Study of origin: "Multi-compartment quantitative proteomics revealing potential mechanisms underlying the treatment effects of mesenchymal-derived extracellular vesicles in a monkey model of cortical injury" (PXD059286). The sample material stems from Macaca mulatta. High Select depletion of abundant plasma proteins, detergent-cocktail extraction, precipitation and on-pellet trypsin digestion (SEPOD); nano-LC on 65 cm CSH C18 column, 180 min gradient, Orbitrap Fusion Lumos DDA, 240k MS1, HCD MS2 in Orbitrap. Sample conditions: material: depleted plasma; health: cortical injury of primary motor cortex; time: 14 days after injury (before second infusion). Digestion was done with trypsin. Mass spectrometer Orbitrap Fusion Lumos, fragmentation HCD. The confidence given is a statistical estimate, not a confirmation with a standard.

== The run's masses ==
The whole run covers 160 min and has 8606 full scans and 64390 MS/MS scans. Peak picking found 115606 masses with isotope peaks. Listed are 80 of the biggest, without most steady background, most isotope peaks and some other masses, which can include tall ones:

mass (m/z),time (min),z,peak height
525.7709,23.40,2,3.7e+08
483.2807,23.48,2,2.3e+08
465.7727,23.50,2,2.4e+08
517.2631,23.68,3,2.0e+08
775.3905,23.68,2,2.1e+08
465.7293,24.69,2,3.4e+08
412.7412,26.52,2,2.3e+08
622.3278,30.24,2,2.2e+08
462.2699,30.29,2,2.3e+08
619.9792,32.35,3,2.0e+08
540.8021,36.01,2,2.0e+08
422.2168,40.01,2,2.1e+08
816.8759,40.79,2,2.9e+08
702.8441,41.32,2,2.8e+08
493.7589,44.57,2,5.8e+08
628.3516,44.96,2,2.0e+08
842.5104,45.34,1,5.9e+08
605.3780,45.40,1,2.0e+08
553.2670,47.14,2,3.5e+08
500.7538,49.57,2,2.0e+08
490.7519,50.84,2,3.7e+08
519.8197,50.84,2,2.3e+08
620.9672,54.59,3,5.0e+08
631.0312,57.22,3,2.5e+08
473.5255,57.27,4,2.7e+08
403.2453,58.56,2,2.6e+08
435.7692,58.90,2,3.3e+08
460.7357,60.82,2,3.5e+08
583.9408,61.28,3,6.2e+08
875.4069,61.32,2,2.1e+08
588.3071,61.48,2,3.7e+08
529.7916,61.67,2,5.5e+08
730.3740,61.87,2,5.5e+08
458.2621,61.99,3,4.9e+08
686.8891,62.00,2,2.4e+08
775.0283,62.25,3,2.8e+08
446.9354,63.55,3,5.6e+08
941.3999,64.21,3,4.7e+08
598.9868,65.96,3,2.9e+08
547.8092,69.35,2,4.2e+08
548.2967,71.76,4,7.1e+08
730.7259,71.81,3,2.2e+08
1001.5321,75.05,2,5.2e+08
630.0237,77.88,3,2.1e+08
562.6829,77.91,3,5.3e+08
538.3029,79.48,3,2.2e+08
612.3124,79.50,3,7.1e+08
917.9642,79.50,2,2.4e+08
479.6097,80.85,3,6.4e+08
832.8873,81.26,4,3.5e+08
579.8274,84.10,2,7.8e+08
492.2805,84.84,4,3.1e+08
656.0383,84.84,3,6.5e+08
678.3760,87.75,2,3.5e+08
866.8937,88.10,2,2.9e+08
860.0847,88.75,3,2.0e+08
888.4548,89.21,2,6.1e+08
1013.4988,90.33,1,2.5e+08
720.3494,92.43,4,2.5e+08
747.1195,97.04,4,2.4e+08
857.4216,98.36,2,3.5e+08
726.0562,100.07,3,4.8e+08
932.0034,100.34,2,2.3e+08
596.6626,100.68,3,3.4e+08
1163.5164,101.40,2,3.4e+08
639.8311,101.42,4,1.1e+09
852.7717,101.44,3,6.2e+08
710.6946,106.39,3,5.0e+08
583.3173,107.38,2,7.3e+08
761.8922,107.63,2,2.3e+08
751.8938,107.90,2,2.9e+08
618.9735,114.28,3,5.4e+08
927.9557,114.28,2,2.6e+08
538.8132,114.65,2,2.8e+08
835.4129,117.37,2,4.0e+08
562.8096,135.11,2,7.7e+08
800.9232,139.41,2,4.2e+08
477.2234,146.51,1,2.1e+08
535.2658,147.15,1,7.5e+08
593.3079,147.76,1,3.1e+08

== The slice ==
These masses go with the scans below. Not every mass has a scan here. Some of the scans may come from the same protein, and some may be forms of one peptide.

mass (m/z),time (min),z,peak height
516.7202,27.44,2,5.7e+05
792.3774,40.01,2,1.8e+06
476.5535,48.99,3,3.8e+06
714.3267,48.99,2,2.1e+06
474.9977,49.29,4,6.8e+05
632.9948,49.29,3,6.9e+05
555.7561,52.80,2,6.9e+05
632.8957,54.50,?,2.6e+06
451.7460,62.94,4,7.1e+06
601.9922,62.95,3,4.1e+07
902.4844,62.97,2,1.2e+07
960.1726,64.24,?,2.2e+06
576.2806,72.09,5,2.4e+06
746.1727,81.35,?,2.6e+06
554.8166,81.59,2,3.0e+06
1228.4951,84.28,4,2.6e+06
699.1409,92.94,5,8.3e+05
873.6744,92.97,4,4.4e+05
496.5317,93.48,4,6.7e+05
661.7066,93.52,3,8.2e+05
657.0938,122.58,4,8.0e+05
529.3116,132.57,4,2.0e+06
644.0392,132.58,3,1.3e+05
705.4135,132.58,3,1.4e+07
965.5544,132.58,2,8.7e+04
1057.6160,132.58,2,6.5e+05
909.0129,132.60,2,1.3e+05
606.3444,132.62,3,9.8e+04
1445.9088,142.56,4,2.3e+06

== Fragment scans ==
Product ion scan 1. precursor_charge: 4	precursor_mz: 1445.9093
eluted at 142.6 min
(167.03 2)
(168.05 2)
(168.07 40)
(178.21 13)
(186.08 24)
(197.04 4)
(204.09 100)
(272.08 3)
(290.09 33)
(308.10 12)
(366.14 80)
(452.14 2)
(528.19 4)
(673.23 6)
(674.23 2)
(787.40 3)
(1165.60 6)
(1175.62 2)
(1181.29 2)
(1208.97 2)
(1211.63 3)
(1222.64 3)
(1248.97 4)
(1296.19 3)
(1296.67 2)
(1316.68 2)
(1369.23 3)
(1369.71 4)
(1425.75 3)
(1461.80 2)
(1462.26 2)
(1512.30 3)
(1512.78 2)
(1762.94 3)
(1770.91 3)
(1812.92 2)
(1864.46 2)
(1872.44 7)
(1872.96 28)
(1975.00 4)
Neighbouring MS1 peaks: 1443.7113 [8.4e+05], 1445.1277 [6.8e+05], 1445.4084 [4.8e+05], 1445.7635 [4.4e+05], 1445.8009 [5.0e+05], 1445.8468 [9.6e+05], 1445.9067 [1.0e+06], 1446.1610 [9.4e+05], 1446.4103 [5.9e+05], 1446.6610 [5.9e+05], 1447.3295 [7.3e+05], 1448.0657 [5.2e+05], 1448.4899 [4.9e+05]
Peptide: no peptide assigned

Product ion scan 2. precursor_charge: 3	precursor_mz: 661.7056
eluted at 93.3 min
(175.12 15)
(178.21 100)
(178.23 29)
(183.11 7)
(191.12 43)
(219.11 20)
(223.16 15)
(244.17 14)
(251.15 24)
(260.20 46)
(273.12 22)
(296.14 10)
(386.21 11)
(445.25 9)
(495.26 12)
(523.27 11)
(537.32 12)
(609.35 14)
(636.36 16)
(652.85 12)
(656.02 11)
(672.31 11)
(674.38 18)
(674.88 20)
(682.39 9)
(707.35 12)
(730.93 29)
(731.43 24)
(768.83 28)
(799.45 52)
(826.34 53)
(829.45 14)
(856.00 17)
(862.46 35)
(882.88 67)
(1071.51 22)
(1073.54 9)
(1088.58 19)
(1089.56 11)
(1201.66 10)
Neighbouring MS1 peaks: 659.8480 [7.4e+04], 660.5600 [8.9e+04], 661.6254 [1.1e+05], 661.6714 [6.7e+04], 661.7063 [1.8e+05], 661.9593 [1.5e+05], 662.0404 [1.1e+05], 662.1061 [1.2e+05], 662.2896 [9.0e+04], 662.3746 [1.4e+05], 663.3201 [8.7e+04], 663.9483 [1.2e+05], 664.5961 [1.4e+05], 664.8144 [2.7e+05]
Peptide: SANLHLPRLAITGTYDLK, 0.90
Protein: Alpha-1-antitrypsin (SERPINA1, F6U0C8)
Identified fragments: 260.20: y2, 273.12: b3, 386.21: b4, 445.25: b8++, 495.26: a5, 523.27: b5, 537.32: b10++, 636.36: b6, 674.38: y12++, 674.88: y12++ isotope, 730.93: y13++, 799.45: y14++, 856.00: y15++, 862.46: b16++

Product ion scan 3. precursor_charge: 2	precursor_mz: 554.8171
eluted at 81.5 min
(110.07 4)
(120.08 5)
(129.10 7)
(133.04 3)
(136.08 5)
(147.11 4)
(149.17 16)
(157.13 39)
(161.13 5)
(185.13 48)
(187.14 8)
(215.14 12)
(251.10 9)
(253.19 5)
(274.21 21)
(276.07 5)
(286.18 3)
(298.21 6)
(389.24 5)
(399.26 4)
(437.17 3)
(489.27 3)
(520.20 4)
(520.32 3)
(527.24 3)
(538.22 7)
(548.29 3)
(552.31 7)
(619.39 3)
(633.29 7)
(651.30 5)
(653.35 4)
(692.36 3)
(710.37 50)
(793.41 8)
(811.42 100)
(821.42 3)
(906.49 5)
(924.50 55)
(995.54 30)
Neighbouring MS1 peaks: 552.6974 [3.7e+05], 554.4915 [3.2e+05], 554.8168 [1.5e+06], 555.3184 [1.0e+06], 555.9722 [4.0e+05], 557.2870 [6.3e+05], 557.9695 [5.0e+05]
Peptide: not identified

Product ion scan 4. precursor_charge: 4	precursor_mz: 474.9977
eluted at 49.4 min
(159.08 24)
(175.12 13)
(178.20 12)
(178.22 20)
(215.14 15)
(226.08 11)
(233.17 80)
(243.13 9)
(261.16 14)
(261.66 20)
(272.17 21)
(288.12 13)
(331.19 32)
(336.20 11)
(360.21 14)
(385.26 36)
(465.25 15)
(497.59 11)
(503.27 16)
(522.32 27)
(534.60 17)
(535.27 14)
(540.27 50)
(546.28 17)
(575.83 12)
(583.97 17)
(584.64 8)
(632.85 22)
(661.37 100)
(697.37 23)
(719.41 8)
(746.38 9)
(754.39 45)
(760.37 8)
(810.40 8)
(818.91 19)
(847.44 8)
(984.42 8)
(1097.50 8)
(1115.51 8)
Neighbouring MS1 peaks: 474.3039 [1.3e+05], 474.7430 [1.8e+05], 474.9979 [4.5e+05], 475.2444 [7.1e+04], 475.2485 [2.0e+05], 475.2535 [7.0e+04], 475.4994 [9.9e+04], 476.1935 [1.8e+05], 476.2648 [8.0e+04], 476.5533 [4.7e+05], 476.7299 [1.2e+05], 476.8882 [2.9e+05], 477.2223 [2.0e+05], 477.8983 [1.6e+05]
Peptide: FLENENSRSANLHLPR, 0.99
Protein: Alpha-1-antitrypsin (SERPINA1, F6U0C8)
Identified fragments: 159.08: int. SA, 175.12: y1, 215.14: int. LE-CO, 233.17: a2, 243.13: int. LE, 261.16: b2, 261.66: y4++, 272.17: y2, 385.26: y3, 465.25: y12+++, 503.27: y13+++, 522.32: y4, 546.28: y14+++, 575.83: y10++, 583.97: y15+++, 632.85: y11++, 697.37: y12++, 754.39: y13++, 810.40: y14-NH3++, 818.91: y14++

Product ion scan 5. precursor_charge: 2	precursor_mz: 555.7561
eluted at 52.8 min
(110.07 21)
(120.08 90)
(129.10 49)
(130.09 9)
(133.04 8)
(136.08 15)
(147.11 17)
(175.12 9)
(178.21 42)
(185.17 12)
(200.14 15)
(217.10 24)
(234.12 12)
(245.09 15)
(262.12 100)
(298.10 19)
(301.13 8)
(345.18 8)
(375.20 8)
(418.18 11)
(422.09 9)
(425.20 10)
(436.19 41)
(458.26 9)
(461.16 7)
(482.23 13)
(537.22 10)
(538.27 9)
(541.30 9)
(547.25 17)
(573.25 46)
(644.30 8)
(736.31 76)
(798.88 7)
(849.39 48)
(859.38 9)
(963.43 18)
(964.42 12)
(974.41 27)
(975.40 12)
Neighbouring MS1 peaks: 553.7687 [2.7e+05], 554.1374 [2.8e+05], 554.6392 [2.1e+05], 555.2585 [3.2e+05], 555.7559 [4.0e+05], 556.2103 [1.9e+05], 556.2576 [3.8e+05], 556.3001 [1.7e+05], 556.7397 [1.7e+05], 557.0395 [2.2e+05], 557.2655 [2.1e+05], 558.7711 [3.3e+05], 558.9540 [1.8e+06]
Peptide: FNIYHC(+57.02)EK, 0.99
Protein: Alpha-1-antitrypsin (SERPINA1, F6U0C8)
Identified fragments: 110.07: imm(H), 120.08: imm(F), 129.10: y1-H2O, 130.09: y1-NH3, 133.04: imm(C(cam)), 136.08: imm(Y), 147.11: y1, 234.12: a2, 245.09: b2-NH3, 262.12: b2, 298.10: int. HC(+57.02), 301.13: int. YH, 375.20: b3, 418.18: b6++, 425.20: y6++, 436.19: y3, 461.16: int. YHC(+57.02), 482.23: y7++, 538.27: b4, 547.25: precursor-NH3++, 573.25: y4, 736.31: y5, 849.39: y6, 963.43: y7

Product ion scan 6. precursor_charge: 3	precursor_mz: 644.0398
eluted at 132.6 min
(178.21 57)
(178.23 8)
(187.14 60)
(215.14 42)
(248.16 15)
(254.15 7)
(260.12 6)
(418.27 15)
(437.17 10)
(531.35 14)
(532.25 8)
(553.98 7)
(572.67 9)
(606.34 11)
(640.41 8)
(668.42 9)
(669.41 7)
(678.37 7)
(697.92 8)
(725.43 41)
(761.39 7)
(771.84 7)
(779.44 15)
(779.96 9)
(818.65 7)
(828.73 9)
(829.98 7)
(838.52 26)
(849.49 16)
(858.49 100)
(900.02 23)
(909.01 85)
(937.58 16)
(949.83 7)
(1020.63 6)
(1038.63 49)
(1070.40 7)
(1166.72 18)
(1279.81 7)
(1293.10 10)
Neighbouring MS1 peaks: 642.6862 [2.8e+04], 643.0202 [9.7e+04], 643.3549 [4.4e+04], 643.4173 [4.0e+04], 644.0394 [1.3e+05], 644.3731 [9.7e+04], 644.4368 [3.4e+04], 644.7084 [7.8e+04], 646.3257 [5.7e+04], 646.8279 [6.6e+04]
Peptide: ITGTYDLKTVLGHLGITK, 0.99
Protein: Alpha-1-antitrypsin (SERPINA1, F6U0C8)
Identified fragments: 187.14: a2, 215.14: b2, 248.16: y2, 254.15: b3-H2O, 260.12: int. TGT, 418.27: y4, 437.17: int. GTYD, 531.35: y5, 572.67: y16+++, 606.34: y17+++, 640.41: y12++, 668.42: y6, 697.92: y13++, 725.43: y7, 779.44: y14++, 829.98: y15++, 838.52: y8, 849.49: y16-H2O++, 858.49: y16++, 900.02: y17-H2O++, 909.01: y17++, 937.58: y9, 1020.63: y10-H2O, 1038.63: y10, 1166.72: y11, 1279.81: y12

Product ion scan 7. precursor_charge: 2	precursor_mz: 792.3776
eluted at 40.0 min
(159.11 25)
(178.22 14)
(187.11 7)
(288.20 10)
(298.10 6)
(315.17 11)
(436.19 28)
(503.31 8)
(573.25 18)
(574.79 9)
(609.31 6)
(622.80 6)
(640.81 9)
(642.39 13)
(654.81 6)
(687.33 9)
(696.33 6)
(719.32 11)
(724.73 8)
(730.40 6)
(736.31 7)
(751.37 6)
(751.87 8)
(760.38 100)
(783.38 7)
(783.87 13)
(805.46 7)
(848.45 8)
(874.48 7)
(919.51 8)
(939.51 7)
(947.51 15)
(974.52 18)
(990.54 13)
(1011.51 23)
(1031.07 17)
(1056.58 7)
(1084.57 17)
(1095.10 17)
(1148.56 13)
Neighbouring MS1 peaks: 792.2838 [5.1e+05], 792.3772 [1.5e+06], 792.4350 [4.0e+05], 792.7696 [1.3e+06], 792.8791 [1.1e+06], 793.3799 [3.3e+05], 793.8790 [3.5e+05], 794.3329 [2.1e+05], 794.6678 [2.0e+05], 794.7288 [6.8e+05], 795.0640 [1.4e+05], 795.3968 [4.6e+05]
Relative to scan 5, the neutral mass is about 473.24 Da heavier. Recurring here: scan 5's y3, y4 and y5. Shifted by that mass, divided by the ion's charge: scan 5's b3 to 848.45 (b7 here), b4 to 1011.51 (b8 here), b6++ to 654.81 (b10++ here).
Peptide: RLGM(+15.99)FNIYHC(+57.02)EK, 0.90
Protein: Alpha-1-antitrypsin (SERPINA1, F6U0C8)
Identified fragments: 436.19: y3, 573.25: y4, 574.79: b9++, 654.81: b10++, 719.32: b11++, 736.31: y5, 760.38: precursor-CH4SO++, 783.38: precursor-H2O++, 783.87: precursor-NH3++, 848.45: b7, 947.51: b8-CH4SO, 1011.51: b8, 1084.57: b9-CH4SO, 1148.56: b9

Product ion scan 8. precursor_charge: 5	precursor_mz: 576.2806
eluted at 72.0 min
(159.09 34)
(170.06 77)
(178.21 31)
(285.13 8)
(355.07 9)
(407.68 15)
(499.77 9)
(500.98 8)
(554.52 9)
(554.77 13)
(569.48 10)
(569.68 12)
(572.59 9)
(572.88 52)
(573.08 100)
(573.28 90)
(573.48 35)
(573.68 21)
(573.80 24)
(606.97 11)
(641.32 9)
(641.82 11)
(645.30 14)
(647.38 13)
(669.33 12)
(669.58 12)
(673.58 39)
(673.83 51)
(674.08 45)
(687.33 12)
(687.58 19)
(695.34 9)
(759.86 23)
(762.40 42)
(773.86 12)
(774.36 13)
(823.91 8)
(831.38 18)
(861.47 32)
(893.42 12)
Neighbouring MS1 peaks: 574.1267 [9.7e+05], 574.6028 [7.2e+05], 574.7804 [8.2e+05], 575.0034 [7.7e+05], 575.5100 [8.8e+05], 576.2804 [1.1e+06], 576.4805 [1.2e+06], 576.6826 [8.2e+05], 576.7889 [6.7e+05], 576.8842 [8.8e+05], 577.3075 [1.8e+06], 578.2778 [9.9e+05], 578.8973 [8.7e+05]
Peptide: WERPFDVEATKEEDFHVDQATTVK, 0.90
Protein: Alpha-1-antitrypsin (SERPINA1, F6U0C8)
Identified fragments: 159.09: imm(W), 407.68: b6-NH3++, 499.77: y9++, 572.88: precursor-NH3^5, 573.08: precursor-NH3^5 isotope, 606.97: y16+++, 647.38: y6, 695.34: y12++, 759.86: y13++, 762.40: y7, 823.91: y14++, 831.38: b6, 861.47: y8

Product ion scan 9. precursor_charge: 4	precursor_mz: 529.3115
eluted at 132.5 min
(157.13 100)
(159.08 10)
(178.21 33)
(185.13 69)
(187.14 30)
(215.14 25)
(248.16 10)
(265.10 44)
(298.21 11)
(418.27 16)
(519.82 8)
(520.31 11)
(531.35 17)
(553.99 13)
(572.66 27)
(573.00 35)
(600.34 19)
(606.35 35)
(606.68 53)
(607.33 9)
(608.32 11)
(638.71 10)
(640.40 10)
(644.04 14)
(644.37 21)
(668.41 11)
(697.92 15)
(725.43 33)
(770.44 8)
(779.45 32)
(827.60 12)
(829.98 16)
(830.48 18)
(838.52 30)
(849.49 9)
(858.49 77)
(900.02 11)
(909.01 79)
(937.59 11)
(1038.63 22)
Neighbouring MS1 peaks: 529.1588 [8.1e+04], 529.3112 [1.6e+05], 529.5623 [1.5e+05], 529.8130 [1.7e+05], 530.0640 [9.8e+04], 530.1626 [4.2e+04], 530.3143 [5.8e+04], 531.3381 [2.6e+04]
Compared with scan 6, this peptide measures about 184.12 Da heavier. The two peak together, so the shorter may have broken off the longer in the ion source. Recurring here: that scan's y12++, y13++, y14++, y15++, y16++, y16+++, y17++ and y17+++.
Peptide: LAITGTYDLKTVLGHLGITK, 0.99
Protein: Alpha-1-antitrypsin (SERPINA1, F6U0C8)
Identified fragments: 157.13: a2, 159.08: int. TG, 185.13: b2, 187.14: int. IT-CO, 215.14: int. IT, 248.16: y2, 298.21: b3, 418.27: y4, 519.82: y10++, 531.35: y5, 572.66: y16+++, 573.00: y16+++ isotope, 606.35: y17+++, 606.68: y17+++ isotope, 640.40: y12++, 644.04: y18+++, 644.37: y18+++ isotope, 668.41: y6, 697.92: y13++, 725.43: y7, 770.44: y14-H2O++, 779.45: y14++, 829.98: y15++, 830.48: y15++ isotope, 838.52: y8, 849.49: y16-H2O++, 858.49: y16++, 900.02: y17-H2O++, 909.01: y17++, 937.59: y9, 1038.63: y10

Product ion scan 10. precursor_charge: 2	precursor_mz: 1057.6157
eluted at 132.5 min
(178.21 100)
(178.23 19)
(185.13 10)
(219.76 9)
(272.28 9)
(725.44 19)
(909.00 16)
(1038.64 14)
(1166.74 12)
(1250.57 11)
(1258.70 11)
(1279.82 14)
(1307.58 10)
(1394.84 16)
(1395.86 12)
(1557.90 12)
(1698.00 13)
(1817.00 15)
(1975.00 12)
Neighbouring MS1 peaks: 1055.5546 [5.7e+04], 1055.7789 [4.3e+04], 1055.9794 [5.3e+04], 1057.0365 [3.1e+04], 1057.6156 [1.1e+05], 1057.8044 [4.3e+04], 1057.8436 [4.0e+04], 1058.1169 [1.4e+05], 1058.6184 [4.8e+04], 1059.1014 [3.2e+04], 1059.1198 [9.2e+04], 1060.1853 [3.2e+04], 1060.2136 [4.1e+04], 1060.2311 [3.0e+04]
Same neutral mass as scan 9, in a different charge state and at about the same time. The peaks in common include scan 9's b2, y7, y10 and y17++.
Peptide: LAITGTYDLKTVLGHLGITK, 0.90
Protein: Alpha-1-antitrypsin (SERPINA1, F6U0C8)
Identified fragments: 185.13: b2, 725.44: y7, 909.00: y17++, 1038.64: y10, 1166.74: y11, 1258.70: b12-H2O, 1279.82: y12, 1394.84: y13, 1557.90: y14, 1817.00: y17

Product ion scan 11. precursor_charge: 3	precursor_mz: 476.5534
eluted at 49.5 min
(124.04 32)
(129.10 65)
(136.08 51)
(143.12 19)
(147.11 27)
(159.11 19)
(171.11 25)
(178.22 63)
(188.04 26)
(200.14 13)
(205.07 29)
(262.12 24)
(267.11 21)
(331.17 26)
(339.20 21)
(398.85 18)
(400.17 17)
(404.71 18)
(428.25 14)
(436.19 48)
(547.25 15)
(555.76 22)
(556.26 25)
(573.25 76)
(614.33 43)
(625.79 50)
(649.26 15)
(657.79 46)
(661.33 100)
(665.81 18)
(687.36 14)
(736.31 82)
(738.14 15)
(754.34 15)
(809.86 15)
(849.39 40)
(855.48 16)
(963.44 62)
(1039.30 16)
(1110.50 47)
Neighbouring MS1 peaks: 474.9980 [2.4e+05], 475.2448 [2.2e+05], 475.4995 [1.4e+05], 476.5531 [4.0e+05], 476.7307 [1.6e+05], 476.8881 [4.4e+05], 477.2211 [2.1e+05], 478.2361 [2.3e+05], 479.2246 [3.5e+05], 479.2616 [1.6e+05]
Against scan 7, the neutral mass is about 156.10 Da lighter. The peaks in common include that scan's y3, y4 and y5.
Peptide: LGM(+15.99)FNIYHC(+57.02)EK, 0.99
Protein: Alpha-1-antitrypsin (SERPINA1, F6U0C8)
Identified fragments: 129.10: y1-H2O, 136.08: imm(Y), 143.12: a2, 147.11: y1, 171.11: b2, 205.07: int. GM(+15.99), 262.12: int. FN, 436.19: y3, 547.25: y8-NH3++, 555.76: y8++, 556.26: y8++ isotope, 573.25: y4, 625.79: y10-CH4SO++, 649.26: y10-NH3++, 657.79: y10++, 736.31: y5, 849.39: y6, 963.44: y7, 1110.50: y8

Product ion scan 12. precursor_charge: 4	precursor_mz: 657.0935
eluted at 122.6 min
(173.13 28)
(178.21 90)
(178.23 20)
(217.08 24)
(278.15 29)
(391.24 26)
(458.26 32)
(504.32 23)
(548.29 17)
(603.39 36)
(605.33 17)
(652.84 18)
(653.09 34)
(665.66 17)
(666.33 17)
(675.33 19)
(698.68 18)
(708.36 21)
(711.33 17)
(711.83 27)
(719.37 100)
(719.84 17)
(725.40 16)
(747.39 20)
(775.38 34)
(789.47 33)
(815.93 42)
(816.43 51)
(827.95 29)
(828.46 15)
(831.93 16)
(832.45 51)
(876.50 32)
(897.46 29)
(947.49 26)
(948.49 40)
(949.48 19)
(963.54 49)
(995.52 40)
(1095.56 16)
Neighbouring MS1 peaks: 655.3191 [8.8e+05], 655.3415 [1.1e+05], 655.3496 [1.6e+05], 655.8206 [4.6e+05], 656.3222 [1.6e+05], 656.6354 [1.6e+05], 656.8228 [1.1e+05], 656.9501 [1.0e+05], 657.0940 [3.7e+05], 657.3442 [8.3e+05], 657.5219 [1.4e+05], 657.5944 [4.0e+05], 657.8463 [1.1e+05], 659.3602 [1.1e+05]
Peptide: RLGMFNIYHC(+57.02)EKLSSWVLLMK, 0.99
Protein: Alpha-1-antitrypsin (SERPINA1, F6U0C8)
Identified fragments: 278.15: y2, 391.24: y3, 458.26: b4, 504.32: y4, 603.39: y5, 605.33: b5, 652.84: precursor-NH3++++, 653.09: precursor-NH3++++ isotope, 711.33: b11++, 711.83: b11++ isotope, 719.37: b6, 747.39: y12++, 775.38: b12++, 789.47: y6, 815.93: y13++, 816.43: y13++ isotope, 832.45: b7, 876.50: y7, 897.46: y14++, 963.54: y8, 995.52: b8

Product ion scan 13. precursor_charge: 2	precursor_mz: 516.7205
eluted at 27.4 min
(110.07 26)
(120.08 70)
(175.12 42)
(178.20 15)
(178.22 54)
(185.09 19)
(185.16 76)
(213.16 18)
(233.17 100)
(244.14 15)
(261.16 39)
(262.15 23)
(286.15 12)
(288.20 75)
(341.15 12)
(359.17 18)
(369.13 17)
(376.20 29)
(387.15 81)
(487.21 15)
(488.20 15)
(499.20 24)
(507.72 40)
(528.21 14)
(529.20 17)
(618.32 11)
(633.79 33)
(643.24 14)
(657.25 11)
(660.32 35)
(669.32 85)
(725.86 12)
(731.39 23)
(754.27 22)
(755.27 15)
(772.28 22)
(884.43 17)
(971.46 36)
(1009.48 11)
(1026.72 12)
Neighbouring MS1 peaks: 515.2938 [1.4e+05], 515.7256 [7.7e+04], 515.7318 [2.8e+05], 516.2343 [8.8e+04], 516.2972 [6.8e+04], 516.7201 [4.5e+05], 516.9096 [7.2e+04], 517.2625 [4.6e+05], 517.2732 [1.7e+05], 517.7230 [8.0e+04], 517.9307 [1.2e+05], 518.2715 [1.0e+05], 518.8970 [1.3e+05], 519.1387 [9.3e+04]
Peptide: FLENENSR, carrying an aluminium ion in place of three protons (+23.958 Da) at an undetermined site, 0.90
Protein: Alpha-1-antitrypsin (SERPINA1, F6U0C8)
Identified fragments: 120.08: imm(F), 175.12: y1, 233.17: a2, 244.14: y2-H2O, 261.16: b2, 262.15: y2, 359.17: y3-NH3, 376.20: y3, 487.21: b4-NH3, 507.72: precursor-H2O++, 529.20: y4, 643.24: y5, 657.25: b5, 754.27: b6-NH3, 755.27: y6-NH3, 772.28: y6

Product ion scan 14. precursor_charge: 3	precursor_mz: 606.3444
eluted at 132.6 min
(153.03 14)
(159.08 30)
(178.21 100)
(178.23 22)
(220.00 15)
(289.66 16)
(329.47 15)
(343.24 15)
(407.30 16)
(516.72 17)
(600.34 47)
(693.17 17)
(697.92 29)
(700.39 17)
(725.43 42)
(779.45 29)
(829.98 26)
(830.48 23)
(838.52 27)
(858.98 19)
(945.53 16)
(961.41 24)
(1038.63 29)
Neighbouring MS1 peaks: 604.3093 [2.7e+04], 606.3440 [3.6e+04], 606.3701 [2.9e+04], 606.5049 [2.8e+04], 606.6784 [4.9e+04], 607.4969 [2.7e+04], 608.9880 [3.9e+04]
Against scan 6, the neutral mass is about 113.09 Da lighter. The two peak together, so the shorter may have broken off the longer in the ion source. Shared peaks include scan 6's y7, y8, y10, y13++, y14++ and y15++.
Peptide: TGTYDLKTVLGHLGITK, 0.90
Protein: Alpha-1-antitrypsin (SERPINA1, F6U0C8)
Identified fragments: 159.08: b2, 600.34: precursor-H2O+++, 697.92: y13++, 700.39: b13++, 725.43: y7, 779.45: y14++, 829.98: y15++, 838.52: y8, 1038.63: y10

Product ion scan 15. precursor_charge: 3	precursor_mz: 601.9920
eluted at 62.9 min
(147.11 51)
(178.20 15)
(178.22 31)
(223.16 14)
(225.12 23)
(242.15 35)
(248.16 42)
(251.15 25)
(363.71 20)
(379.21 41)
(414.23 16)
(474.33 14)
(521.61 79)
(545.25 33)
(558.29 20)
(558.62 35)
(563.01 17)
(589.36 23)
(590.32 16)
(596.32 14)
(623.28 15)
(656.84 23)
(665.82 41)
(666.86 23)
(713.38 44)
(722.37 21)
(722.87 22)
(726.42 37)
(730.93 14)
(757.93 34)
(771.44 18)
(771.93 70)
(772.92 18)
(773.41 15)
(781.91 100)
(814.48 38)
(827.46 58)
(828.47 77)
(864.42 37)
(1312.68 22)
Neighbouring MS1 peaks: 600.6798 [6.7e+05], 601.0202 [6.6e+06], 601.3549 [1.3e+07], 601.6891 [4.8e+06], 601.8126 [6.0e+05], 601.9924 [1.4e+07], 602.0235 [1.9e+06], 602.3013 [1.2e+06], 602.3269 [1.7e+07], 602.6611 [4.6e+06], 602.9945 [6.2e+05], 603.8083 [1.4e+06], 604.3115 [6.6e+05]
Peptide: LQHLENELTHDIITK, 0.99
Protein: Alpha-1-antitrypsin (SERPINA1, F6U0C8)
Identified fragments: 147.11: y1, 223.16: int. HL-CO, 225.12: b2-NH3, 242.15: b2, 248.16: y2, 251.15: int. HL, 363.71: y6++, 379.21: b3, 414.23: y7++, 474.33: y4, 521.61: y13+++, 589.36: y5, 596.32: precursor-NH3+++, 656.84: y11++, 665.82: b11++, 713.38: y12++, 726.42: y6, 773.41: y13-NH3++, 781.91: y13++, 827.46: y7, 864.42: b7, 1312.68: y11

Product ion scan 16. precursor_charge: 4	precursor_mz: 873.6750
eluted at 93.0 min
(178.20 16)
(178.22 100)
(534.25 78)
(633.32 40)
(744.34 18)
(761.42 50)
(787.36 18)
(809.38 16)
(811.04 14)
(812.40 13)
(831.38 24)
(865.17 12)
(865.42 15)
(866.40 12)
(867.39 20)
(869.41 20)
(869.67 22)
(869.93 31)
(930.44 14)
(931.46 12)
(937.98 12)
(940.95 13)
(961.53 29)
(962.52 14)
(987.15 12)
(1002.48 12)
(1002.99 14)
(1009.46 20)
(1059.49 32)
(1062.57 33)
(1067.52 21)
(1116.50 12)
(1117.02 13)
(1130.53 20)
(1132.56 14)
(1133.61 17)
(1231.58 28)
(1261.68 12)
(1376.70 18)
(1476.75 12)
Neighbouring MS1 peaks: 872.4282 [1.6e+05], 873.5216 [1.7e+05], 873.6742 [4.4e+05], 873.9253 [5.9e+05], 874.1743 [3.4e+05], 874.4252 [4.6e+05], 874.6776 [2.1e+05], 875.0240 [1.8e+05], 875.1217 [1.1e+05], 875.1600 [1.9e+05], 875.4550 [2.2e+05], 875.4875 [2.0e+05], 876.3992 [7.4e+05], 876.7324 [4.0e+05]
Relative to scan 8, this peptide measures about 614.30 Da heavier. Shared peaks include that scan's b6. Shifted by that mass, divided by the ion's charge: that scan's y6 to 1261.68 (y11 here), y7 to 1376.70 (y12 here), y12++ to 1002.48 (y17++ here).
Peptide: WERPFDVEATKEEDFHVDQATTVKVPMMR, 0.99
Protein: Alpha-1-antitrypsin (SERPINA1, F6U0C8)
Identified fragments: 534.25: y4, 633.32: y5, 744.34: b18+++, 761.42: y6, 809.38: b13++, 831.38: b6, 869.41: precursor-NH3++++, 869.67: precursor-NH3++++ isotope, 869.93: precursor-NH3++++ 2nd isotope, 930.44: b7, 937.98: y16++, 961.53: y8, 1002.48: y17++, 1059.49: b8, 1062.57: y9, 1130.53: b9, 1133.61: y10, 1231.58: b10, 1261.68: y11, 1376.70: y12

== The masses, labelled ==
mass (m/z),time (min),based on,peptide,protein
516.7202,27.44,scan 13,"FLENENSR plus an aluminium ion in place of three protons (+23.958 Da), site not determined",SERPINA1
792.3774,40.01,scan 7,RLGM(+15.99)FNIYHC(+57.02)EK,SERPINA1
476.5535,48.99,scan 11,LGM(+15.99)FNIYHC(+57.02)EK,SERPINA1
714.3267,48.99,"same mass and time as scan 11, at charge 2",LGM(+15.99)FNIYHC(+57.02)EK,SERPINA1
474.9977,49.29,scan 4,FLENENSRSANLHLPR,SERPINA1
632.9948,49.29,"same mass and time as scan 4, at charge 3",FLENENSRSANLHLPR,SERPINA1
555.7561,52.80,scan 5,FNIYHC(+57.02)EK,SERPINA1
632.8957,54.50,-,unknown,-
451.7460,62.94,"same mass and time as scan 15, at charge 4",LQHLENELTHDIITK,SERPINA1
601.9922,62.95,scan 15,LQHLENELTHDIITK,SERPINA1
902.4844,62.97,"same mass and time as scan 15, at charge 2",LQHLENELTHDIITK,SERPINA1
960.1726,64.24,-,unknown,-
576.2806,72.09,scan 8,WERPFDVEATKEEDFHVDQATTVK,SERPINA1
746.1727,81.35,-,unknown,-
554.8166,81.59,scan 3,unknown,-
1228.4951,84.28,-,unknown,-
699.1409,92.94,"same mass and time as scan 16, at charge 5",WERPFDVEATKEEDFHVDQATTVKVPMMR,SERPINA1
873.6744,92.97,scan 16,WERPFDVEATKEEDFHVDQATTVKVPMMR,SERPINA1
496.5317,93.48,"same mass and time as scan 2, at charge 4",SANLHLPRLAITGTYDLK,SERPINA1
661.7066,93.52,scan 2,SANLHLPRLAITGTYDLK,SERPINA1
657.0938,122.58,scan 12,RLGMFNIYHC(+57.02)EKLSSWVLLMK,SERPINA1
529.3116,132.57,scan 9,LAITGTYDLKTVLGHLGITK,SERPINA1
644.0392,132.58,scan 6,ITGTYDLKTVLGHLGITK,SERPINA1
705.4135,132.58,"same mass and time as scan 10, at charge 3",LAITGTYDLKTVLGHLGITK,SERPINA1
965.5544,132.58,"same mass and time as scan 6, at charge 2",ITGTYDLKTVLGHLGITK,SERPINA1
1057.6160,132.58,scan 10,LAITGTYDLKTVLGHLGITK,SERPINA1
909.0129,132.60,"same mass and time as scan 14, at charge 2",TGTYDLKTVLGHLGITK,SERPINA1
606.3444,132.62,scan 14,TGTYDLKTVLGHLGITK,SERPINA1
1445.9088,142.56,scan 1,unknown,-

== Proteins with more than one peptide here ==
- Scans 2, 4, 5, 6, 7, 8, 9, 10, 11, 12, 13, 14, 15 and 16: 13 peptides of Alpha-1-antitrypsin (SERPINA1, F6U0C8). These scans cover residues 258-307 and 324-374 of its 458 residues.